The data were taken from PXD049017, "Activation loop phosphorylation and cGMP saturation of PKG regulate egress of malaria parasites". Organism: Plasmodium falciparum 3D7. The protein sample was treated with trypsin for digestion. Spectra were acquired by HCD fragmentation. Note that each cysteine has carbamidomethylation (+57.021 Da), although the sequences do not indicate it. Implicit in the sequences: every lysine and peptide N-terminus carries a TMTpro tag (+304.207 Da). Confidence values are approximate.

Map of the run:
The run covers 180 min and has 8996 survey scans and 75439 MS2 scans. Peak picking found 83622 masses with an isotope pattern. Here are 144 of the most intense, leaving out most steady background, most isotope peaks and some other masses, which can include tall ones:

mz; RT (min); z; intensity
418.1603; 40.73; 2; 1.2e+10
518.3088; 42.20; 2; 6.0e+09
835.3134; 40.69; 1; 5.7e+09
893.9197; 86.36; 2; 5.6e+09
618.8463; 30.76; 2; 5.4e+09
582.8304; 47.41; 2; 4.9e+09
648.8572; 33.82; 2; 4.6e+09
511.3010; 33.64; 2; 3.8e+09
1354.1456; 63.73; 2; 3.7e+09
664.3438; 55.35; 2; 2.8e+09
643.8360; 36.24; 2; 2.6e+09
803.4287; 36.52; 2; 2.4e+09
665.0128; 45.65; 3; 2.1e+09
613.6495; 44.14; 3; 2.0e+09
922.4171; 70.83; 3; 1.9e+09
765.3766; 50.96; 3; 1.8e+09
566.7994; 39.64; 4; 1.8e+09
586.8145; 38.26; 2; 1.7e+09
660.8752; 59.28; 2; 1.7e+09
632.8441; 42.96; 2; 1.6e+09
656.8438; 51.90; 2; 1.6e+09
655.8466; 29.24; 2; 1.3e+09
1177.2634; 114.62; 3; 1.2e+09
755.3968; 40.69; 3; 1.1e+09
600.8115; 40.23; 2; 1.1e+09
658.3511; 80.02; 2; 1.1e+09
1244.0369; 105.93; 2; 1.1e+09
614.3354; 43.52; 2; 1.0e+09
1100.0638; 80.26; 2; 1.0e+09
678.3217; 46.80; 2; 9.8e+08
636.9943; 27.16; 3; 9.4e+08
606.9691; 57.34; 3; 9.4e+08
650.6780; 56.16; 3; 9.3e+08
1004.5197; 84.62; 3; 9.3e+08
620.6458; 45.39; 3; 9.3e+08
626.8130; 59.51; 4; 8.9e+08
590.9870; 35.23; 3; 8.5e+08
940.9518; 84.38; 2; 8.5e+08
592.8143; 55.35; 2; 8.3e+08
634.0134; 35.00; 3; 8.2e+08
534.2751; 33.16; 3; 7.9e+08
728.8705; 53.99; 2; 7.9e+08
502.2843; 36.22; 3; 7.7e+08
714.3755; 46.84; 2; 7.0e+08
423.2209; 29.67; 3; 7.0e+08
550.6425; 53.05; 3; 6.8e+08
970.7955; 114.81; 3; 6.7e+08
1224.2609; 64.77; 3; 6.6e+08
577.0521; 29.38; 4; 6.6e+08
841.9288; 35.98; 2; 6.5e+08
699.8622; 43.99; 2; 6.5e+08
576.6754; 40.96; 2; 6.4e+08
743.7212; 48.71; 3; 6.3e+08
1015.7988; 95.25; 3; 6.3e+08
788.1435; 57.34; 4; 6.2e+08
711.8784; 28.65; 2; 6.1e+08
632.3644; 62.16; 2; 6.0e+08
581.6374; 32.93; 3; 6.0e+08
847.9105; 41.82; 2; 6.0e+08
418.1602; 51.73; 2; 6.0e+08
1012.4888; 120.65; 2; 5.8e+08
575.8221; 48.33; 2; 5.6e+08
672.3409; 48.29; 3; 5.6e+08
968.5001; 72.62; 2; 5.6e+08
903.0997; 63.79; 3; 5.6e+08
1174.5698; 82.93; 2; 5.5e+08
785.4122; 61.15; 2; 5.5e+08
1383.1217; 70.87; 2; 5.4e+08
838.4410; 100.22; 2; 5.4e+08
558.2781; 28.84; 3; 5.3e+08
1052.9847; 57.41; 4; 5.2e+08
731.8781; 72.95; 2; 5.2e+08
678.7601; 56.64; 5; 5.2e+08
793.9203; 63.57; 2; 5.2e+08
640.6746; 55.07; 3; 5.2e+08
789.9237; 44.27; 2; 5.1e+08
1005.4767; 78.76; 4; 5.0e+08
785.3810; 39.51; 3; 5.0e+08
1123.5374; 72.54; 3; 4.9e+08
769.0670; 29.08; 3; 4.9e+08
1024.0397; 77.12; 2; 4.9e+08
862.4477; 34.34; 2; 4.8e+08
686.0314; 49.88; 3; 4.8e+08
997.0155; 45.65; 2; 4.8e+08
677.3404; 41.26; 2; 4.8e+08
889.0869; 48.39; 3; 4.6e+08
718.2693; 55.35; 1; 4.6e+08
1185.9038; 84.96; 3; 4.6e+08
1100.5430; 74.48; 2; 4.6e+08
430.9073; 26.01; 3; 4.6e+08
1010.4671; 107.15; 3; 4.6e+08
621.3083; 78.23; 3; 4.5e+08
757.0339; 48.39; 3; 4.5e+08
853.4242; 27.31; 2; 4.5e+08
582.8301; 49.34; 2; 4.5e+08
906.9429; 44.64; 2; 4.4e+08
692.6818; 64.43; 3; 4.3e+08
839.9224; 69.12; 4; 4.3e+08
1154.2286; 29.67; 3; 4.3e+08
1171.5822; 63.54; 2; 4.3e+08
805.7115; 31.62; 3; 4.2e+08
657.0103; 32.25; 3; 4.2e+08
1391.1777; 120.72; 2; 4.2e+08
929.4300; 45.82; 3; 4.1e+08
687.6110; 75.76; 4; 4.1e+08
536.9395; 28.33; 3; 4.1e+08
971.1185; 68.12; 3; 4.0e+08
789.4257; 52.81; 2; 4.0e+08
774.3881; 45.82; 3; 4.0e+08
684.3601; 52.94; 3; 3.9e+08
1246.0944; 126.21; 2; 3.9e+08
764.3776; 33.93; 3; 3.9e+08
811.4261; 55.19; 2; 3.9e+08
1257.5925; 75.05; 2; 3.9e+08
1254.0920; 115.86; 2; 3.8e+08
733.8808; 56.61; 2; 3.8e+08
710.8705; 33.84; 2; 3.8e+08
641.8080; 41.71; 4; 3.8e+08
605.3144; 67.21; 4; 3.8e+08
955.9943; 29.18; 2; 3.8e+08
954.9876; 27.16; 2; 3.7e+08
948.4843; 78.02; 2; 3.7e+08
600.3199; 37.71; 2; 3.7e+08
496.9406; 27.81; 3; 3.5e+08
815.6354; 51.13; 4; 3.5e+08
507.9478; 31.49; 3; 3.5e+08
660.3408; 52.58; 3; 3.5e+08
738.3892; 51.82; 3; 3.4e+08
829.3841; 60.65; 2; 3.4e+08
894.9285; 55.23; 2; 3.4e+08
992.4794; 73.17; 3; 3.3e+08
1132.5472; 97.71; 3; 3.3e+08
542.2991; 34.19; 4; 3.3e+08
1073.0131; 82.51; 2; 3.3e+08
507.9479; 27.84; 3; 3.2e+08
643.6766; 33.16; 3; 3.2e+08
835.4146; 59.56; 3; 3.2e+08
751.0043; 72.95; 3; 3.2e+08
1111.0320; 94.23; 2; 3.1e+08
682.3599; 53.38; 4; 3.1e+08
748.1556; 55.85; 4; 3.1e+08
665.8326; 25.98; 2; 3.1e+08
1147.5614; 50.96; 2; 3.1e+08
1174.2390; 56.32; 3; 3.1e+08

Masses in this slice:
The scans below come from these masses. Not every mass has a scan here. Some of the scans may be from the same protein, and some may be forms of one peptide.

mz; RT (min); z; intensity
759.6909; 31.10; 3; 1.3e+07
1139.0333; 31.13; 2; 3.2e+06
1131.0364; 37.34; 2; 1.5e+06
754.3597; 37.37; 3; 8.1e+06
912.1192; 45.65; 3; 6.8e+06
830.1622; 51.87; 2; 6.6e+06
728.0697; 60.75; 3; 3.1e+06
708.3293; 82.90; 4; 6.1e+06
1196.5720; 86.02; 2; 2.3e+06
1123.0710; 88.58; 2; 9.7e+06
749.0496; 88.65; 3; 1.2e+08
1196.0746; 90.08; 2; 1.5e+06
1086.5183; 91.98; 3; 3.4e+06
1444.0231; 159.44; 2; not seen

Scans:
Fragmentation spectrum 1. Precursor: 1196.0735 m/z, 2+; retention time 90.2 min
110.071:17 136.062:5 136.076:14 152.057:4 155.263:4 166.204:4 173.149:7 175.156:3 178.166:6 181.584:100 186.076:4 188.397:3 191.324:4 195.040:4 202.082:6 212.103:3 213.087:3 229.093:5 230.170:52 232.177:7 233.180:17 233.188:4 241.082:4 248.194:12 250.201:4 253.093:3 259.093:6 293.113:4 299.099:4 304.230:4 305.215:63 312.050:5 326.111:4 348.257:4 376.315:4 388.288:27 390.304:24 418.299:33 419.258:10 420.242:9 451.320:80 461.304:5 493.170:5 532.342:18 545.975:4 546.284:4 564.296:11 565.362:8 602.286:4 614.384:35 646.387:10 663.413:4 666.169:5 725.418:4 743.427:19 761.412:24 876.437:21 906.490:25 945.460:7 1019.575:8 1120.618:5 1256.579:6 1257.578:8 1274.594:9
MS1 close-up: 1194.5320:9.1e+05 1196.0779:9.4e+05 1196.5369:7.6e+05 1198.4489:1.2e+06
Assigned peaks:
mz,ion
451.320,y1 +K
614.384,y2 +Y
743.427,y3 +E
906.490,y4 +Y
1019.575,y5 +I
1120.618,y6 +T
418.299,b1 +L
532.342,b2 +N
646.387,b3 +N
761.412,b4 +D
876.437,b5 +D
725.418,y3-H2O
945.460,b6-H3PO4
1274.594,b9-H3PO4
390.304,a1
229.093,internal-NN
293.113,internal-YE
136.076,immonium Y
305.215,tag ion
Rank 1: LNNDDS[+79.9663]NNTIYEYK, probability 98%

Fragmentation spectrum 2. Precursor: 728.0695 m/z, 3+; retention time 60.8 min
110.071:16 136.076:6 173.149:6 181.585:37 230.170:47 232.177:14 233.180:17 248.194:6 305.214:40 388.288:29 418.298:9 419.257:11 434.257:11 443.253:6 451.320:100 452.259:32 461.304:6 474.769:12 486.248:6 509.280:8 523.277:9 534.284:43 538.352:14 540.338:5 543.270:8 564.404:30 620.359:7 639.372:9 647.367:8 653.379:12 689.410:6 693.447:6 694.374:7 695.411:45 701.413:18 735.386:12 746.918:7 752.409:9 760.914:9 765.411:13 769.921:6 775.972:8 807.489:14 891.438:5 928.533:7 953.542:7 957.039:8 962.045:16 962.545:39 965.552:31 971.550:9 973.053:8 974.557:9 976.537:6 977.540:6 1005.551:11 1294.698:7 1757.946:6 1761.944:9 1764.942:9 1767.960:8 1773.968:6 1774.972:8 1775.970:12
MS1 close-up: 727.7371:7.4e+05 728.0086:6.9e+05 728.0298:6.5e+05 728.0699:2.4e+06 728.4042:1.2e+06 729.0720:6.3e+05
Assigned peaks:
mz,ion
451.320,y1 +K
564.404,y2 +I
693.447,y3 +E
807.489,y4 +N
419.257,b1 +N
534.284,b2 +D
647.367,b3 +L
540.338,b4++ +K
1005.551,y6-H3PO4
775.972,y8-H3PO4++
639.372,b6-H3PO4++
760.914,b8-H3PO4++
695.411,p-H3PO4+++
305.214,tag ion
Rank 1: NDLKES[+79.9663]NEIK, probability 99%

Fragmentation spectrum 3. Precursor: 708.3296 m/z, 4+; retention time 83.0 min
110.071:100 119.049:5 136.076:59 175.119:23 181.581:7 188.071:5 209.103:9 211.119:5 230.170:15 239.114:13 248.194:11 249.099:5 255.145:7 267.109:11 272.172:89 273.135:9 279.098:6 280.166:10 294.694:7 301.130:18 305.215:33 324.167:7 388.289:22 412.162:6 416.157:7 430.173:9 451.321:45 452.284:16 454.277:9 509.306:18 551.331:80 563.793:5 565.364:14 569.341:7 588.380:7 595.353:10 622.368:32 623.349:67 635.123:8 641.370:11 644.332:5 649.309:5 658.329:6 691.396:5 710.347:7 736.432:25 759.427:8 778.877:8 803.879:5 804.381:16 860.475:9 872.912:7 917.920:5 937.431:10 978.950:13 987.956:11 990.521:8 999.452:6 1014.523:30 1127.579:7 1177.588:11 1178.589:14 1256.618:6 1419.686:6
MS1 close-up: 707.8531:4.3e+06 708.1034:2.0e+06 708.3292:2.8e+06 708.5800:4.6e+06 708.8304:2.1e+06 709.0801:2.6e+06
Assigned peaks:
mz,ion
175.119,y1 +R
272.172,y2 +P
649.309,y5 +PLS[+79.9663]
452.284,b1 +F
509.306,b2 +G
623.349,b3 +N
736.432,b4 +I
1014.523,b6 +YD
1177.588,b7 +Y
803.879,b10++ +HYE
255.145,y2-NH3
454.277,y4-H3PO4
551.331,y5-H3PO4
622.368,y6-H3PO4
759.427,y7-H3PO4
860.475,y8-H3PO4
563.793,y10-H3PO4++
978.950,b13-NH3++
595.353,a3
209.103,internal-HA
211.119,internal-TH-CO
239.114,internal-TH
249.099,internal-EH-H2O
267.109,internal-EH
273.135,internal-YH-CO
279.098,internal-YD
301.130,internal-YH
412.162,internal-HYE-H2O
416.157,internal-DYH
430.173,internal-HYE
110.071,immonium H
136.076,immonium Y
305.215,tag ion
1178.589,b7 isotope
Rank 1: FGNIYDYHYEHETHAPLS[+79.9663]PR, probability 99%

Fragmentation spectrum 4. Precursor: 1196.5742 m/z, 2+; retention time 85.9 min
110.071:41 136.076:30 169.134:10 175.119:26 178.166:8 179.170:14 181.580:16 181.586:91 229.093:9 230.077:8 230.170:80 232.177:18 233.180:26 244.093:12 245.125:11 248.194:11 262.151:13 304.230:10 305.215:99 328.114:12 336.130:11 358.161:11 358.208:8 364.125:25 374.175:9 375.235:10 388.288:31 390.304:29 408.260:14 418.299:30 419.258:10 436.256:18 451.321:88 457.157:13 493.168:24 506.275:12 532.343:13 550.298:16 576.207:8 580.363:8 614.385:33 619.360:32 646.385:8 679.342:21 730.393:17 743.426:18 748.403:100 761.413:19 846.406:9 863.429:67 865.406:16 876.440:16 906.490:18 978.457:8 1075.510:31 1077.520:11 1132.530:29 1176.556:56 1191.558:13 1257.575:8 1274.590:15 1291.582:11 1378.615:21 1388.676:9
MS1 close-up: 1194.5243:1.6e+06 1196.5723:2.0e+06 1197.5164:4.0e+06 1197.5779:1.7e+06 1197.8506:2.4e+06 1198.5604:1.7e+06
Assigned peaks:
mz,ion
451.321,y1 +K
614.385,y2 +Y
743.426,y3 +E
906.490,y4 +Y
418.299,b1 +L
532.343,b2 +N
646.385,b3 +N
761.413,b4 +D
876.440,b5 +D
1077.520,b7 +SN
1191.558,b8 +N
1274.590,b9-H3PO4
390.304,a1
136.076,immonium Y
305.215,tag ion
Rank 1: LNNDDSNNT[+79.9663]IYEYK as its M+1 isotope, probability 95%

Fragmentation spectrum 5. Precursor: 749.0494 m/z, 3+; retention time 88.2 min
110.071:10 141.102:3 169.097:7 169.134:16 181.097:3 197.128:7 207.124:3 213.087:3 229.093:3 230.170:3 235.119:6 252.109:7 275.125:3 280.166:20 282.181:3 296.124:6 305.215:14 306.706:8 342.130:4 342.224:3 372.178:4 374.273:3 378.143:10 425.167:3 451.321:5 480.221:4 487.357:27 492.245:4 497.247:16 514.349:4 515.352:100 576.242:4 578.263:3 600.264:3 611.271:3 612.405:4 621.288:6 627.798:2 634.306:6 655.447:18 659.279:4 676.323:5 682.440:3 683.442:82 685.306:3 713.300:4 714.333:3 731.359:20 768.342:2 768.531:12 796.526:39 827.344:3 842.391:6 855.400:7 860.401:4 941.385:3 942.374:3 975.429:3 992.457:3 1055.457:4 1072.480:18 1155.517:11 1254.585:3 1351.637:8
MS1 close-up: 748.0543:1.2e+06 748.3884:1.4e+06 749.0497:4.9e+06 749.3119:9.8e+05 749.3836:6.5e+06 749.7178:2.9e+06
Assigned peaks:
mz,ion
497.247,y4
634.306,y5 +H
731.359,y6 +P
860.401,y7 +E
975.429,y8 +D
1072.480,y9 +P
515.352,b2 +PI
612.405,b3 +P
683.442,b4 +A
796.526,b5 +L
480.221,y4-NH3
714.333,y6-NH3
842.391,y7-H2O
1055.457,y9-NH3
1155.517,y10-H3PO4
578.263,y10-H3PO4++
1254.585,y11-H3PO4
627.798,y11-H3PO4++
1351.637,y12-H3PO4
676.323,y12-H3PO4++
374.273,a1
487.357,a2
655.447,a4
768.531,a5
141.102,internal-PA-CO
169.097,internal-PA
169.134,internal-PV-CO
197.128,internal-PV
207.124,internal-PH-CO
213.087,internal-PD
229.093,internal-NN
235.119,internal-PH
252.109,internal-HN
275.125,internal-HH
282.181,internal-IPA
342.130,internal-PDE
372.178,internal-PHH
378.143,internal-PVT[+79.9663]
576.242,internal-PDEPH
600.264,internal-PHHNN
713.300,internal-PDEPHH
110.071,immonium H
305.215,tag ion
Rank 1: PIPALPVT[+79.9663]PDEPHHNNI, probability 99%

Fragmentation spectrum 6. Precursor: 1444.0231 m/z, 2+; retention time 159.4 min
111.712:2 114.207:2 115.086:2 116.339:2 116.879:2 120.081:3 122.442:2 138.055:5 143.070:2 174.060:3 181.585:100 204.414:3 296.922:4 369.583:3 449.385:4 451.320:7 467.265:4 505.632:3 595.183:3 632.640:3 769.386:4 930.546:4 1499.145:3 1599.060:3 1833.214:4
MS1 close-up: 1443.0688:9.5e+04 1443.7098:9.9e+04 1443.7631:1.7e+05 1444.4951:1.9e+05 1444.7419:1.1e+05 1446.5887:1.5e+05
Assigned peaks: -
Rank 1: no peptide assigned

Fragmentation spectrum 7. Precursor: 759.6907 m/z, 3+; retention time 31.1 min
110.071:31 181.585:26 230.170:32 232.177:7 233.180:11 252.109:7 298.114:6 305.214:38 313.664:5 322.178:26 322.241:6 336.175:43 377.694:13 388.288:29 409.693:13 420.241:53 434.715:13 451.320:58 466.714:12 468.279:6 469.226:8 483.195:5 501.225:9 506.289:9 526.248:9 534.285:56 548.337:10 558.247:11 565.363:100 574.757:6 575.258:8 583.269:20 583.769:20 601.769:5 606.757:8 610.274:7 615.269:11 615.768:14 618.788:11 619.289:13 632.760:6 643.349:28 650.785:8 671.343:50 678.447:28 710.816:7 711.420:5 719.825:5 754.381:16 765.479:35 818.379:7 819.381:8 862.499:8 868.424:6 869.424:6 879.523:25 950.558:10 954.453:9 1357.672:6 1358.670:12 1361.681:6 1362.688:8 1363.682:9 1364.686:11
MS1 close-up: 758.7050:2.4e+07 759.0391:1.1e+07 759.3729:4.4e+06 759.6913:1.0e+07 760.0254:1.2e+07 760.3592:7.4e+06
Assigned peaks:
mz,ion
451.320,y1 +K
565.363,y2 +N
678.447,y3 +L
765.479,y4 +S
879.523,y5 +N
950.558,y6 +A
420.241,b1 +D
534.285,b2 +N
671.343,b3 +H
336.175,b3++
818.379,b4 +M[+15.9949]
409.693,b4++
466.714,b5++ +N
548.337,y2-NH3
862.499,y5-NH3
754.381,b4-CH4SO
868.424,b5-CH4SO
501.225,b6-H3PO4++
558.247,b7-H3PO4++
615.269,b8-H3PO4++
650.785,b9-H3PO4++
506.289,a2
643.349,a3
252.109,internal-NH
110.071,immonium H
305.214,tag ion
615.768,b8-H3PO4++ isotope
869.424,b5-CH4SO isotope
Rank 1: DNHM[+15.9949]NS[+79.9663]NNANSLNK, probability 99%

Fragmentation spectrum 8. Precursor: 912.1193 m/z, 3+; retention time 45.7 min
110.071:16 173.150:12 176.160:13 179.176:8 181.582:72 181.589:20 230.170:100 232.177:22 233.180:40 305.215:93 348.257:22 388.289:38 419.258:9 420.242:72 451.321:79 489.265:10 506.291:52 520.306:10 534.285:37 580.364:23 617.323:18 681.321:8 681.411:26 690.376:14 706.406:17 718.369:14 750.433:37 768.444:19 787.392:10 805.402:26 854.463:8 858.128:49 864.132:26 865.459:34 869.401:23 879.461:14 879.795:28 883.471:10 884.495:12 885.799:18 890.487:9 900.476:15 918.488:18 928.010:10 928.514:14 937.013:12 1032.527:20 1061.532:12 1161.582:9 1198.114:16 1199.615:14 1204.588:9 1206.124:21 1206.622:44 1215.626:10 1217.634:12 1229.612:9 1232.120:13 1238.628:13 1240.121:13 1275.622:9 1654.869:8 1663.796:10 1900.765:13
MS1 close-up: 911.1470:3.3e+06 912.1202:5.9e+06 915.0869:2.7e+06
Assigned peaks:
mz,ion
451.321,y1 +K
580.364,y2 +E
681.411,y3 +T
420.242,b1 +D
534.285,b2 +N
681.321,b3 +M[+15.9949]
869.401,b5 +TS
750.433,y4-H3PO4
865.459,y5-H3PO4
706.406,y7-H3PO4++
884.495,y10-H3PO4++
928.010,y11-H3PO4++
617.323,b3-CH4SO
718.369,b4-CH4SO
805.402,b5-CH4SO
918.488,b6-CH4SO
1032.527,b7-CH4SO
1275.622,b9-CH4SO
506.291,a2
879.461,p-H3PO4+++
305.215,tag ion
879.795,p-H3PO4+++ isotope
928.514,y11-H3PO4++ isotope
Rank 1: DNM[+15.9949]TSINENKDS[+79.9663]TEK, probability 80% / DNM[+15.9949]T[+79.9663]SINENKDSTEK, probability 10% / DNM[+15.9949]TS[+79.9663]INENKDSTEK, probability 5%
The fragments leave the site open.

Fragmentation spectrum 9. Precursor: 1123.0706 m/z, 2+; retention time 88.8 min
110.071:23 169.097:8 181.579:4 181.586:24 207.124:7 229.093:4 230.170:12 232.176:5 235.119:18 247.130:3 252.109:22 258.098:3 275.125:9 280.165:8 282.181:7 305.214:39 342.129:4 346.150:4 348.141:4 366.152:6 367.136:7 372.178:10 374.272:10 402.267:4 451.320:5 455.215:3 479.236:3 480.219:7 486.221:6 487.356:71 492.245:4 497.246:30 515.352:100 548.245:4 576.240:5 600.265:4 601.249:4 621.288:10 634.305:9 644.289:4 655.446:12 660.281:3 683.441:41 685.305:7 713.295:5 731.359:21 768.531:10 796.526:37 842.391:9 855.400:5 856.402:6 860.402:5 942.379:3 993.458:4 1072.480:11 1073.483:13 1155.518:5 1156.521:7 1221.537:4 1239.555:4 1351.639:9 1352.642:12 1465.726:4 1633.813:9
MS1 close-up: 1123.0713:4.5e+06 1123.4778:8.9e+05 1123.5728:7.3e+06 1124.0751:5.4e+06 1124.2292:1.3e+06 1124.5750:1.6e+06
The same neutral mass as scan 5, at another charge. Shared peaks include that scan's b2, b4, b5, y4, y5, y6, y7 and y9.
Assigned peaks:
mz,ion
497.246,y4
634.305,y5 +H
731.359,y6 +P
860.402,y7 +E
1072.480,y9 +PD
402.267,b1 +P
515.352,b2 +I
683.441,b4 +PA
796.526,b5 +L
479.236,y4-H2O
480.219,y4-NH3
842.391,y7-H2O
1155.518,y10-H3PO4
1351.639,y12-H3PO4
374.272,a1
487.356,a2
655.446,a4
768.531,a5
169.097,internal-PA
207.124,internal-PH-CO
229.093,internal-NN
235.119,internal-PH
247.130,internal-HH-CO
252.109,internal-HN
275.125,internal-HH
282.181,internal-IPA
342.129,internal-PDE
366.152,internal-HNN
372.178,internal-PHH
486.221,internal-PHHN
576.240,internal-PDEPH
600.265,internal-PHHNN
110.071,immonium H
305.214,tag ion
1073.483,y9 isotope
1156.521,y10-H3PO4 isotope
1352.642,y12-H3PO4 isotope
Rank 1: PIPALPVT[+79.9663]PDEPHHNNI, probability 99%

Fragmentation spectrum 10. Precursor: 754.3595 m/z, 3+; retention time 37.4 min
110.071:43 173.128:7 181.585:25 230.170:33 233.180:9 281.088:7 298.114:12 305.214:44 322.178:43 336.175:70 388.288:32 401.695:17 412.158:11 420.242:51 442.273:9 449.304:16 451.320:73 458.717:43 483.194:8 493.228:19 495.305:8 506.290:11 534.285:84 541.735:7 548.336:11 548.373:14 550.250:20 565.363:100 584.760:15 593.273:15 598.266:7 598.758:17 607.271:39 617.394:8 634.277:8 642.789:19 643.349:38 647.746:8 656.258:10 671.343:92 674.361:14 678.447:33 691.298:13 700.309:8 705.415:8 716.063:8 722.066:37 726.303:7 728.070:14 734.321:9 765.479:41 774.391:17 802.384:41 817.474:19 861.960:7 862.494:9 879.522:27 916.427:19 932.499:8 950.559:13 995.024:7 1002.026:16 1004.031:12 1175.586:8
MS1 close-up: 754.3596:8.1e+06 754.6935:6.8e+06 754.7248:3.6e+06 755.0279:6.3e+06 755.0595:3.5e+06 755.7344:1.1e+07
Against scan 7, this peptide measures about 15.99 Da lighter. Shared peaks include scan 7's b3, b3++, y1, y2, y3, y4, y5 and y6. Shifted by that mass, divided by the ion's charge: scan 7's b4 to 802.384, b4++ to 401.695, b5++ to 458.717.
Assigned peaks:
mz,ion
451.320,y1 +K
565.363,y2 +N
678.447,y3 +L
765.479,y4 +S
879.522,y5 +N
950.559,y6 +A
420.242,b1 +D
534.285,b2 +N
671.343,b3 +H
336.175,b3++
802.384,b4 +M
401.695,b4++
916.427,b5 +N
458.717,b5++
656.258,b8++ +S[+79.9663]NN
548.336,y2-NH3
862.494,y5-NH3
493.228,b6-H3PO4++
550.250,b7-H3PO4++
607.271,b8-H3PO4++
647.746,b8-NH3++
642.789,b9-H3PO4++
506.290,a2
643.349,a3
774.391,a4
110.071,immonium H
305.214,tag ion
Rank 1: DNHMNS[+79.9663]NNANSLNK, probability 99%

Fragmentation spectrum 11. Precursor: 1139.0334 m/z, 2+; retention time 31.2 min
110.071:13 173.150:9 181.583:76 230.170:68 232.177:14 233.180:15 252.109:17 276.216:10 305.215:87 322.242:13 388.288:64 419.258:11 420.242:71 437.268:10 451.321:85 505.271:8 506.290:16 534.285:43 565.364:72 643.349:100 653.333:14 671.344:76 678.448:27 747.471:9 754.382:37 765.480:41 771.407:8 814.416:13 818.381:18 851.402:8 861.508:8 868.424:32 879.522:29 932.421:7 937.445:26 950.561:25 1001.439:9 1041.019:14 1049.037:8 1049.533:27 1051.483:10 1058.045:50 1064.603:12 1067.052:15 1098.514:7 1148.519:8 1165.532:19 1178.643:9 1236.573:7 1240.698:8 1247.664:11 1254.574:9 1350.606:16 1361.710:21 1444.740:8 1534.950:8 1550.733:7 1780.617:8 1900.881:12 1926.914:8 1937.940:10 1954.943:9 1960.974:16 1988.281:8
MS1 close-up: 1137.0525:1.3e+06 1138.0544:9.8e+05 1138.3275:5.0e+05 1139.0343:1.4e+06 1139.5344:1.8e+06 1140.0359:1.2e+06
Same neutral mass as scan 7, at another charge and at about the same time. Shared peaks include scan 7's b3, b4, y1, y2, y3, y4, y5 and y6.
Assigned peaks:
mz,ion
451.321,y1 +K
565.364,y2 +N
678.448,y3 +L
765.480,y4 +S
879.522,y5 +N
950.561,y6 +A
1064.603,y7 +N
1178.643,y8 +N
420.242,b1 +D
534.285,b2 +N
671.344,b3 +H
818.381,b4 +M[+15.9949]
932.421,b5 +N
747.471,y4-H2O
861.508,y5-H2O
1247.664,y9-H3PO4
1361.710,y10-H3PO4
653.333,b3-H2O
754.382,b4-CH4SO
868.424,b5-CH4SO
1001.439,b6-H3PO4
506.290,a2
643.349,a3
252.109,internal-NH
110.071,immonium H
305.215,tag ion
Rank 1: DNHM[+15.9949]NS[+79.9663]NNANSLNK, probability 99%

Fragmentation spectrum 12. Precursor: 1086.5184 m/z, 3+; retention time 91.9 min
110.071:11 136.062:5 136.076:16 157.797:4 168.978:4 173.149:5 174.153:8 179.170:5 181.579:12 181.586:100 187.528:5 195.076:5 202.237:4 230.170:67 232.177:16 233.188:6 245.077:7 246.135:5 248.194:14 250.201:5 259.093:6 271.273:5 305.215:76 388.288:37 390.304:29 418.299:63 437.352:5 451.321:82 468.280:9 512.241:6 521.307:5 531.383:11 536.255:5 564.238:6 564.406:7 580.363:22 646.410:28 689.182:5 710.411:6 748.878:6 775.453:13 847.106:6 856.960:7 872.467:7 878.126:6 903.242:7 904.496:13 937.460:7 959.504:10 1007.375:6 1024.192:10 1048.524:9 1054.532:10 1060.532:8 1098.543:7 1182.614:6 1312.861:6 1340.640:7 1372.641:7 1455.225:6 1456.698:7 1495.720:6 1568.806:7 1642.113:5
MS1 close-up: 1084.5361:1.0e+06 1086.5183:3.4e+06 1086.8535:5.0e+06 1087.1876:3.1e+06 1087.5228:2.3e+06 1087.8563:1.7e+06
Assigned peaks:
mz,ion
451.321,y1 +K
580.363,y2 +E
872.467,y4 +YE
959.504,y5 +S
418.299,b1 +L
531.383,b2 +L
646.410,b3 +D
775.453,b4 +E
904.496,b5 +E
390.304,a1
136.076,immonium Y
305.215,tag ion
Rank 1: LLDEEY[+79.9663]NKDENCSSYEEK, probability 45% / LLDEEYNKDENCS[+79.9663]SYEEK, probability 45%
The fragments leave the site open.

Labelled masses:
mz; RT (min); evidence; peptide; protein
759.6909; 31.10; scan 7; DNHM[+15.9949]NS[+79.9663]NNANSLNK; Homologous recombination OB-fold protein OB-fold domain-containing protein (C6KT07)
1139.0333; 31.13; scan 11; DNHM[+15.9949]NS[+79.9663]NNANSLNK; Homologous recombination OB-fold protein OB-fold domain-containing protein (C6KT07)
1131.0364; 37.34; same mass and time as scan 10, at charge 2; DNHMNS[+79.9663]NNANSLNK; Homologous recombination OB-fold protein OB-fold domain-containing protein (C6KT07)
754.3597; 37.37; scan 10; DNHMNS[+79.9663]NNANSLNK; Homologous recombination OB-fold protein OB-fold domain-containing protein (C6KT07)
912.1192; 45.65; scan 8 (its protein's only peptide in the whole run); DNM[+15.9949]TSINENKDS[+79.9663]TEK (site uncertain); Elongation factor Tu, putative (Q8IDL6) (rests on one peptide)
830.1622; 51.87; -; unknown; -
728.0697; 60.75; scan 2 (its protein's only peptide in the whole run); NDLKES[+79.9663]NEIK; TBC domain-containing protein, putative (A0A144A0A3) (rests on one peptide)
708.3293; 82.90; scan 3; FGNIYDYHYEHETHAPLS[+79.9663]PR; Gamete antigen 27/25 (Q8IEU2)
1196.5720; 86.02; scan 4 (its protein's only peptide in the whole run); LNNDDSNNT[+79.9663]IYEYK as its M+1 isotope; DNA mismatch repair protein PMS1, putative (Q8IBJ3) (rests on one peptide)
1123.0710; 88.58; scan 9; PIPALPVT[+79.9663]PDEPHHNNI; Gamete antigen 27/25 (Q8IEU2)
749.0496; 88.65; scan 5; PIPALPVT[+79.9663]PDEPHHNNI; Gamete antigen 27/25 (Q8IEU2)
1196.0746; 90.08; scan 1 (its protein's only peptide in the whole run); LNNDDS[+79.9663]NNTIYEYK; DNA mismatch repair protein PMS1, putative (Q8IBJ3) (rests on one peptide)
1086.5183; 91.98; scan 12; LLDEEY[+79.9663]NKDENCSSYEEK (site uncertain); Homologous recombination OB-fold protein OB-fold domain-containing protein (C6KT07)
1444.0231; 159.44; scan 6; unknown; -

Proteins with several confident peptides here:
- Scans 3, 5 and 9: 2 peptides of Gamete antigen 27/25 (PF3D7_1302100, Q8IEU2). These scans cover residues 15-34 and 201-217 of its 217 residues.
- Scans 7, 10, 11 and 12: 2 peptides of Homologous recombination OB-fold protein OB-fold domain-containing protein (PF3D7_0616600, C6KT07). These scans cover residues 154-171 and 268-281 of its 625 residues.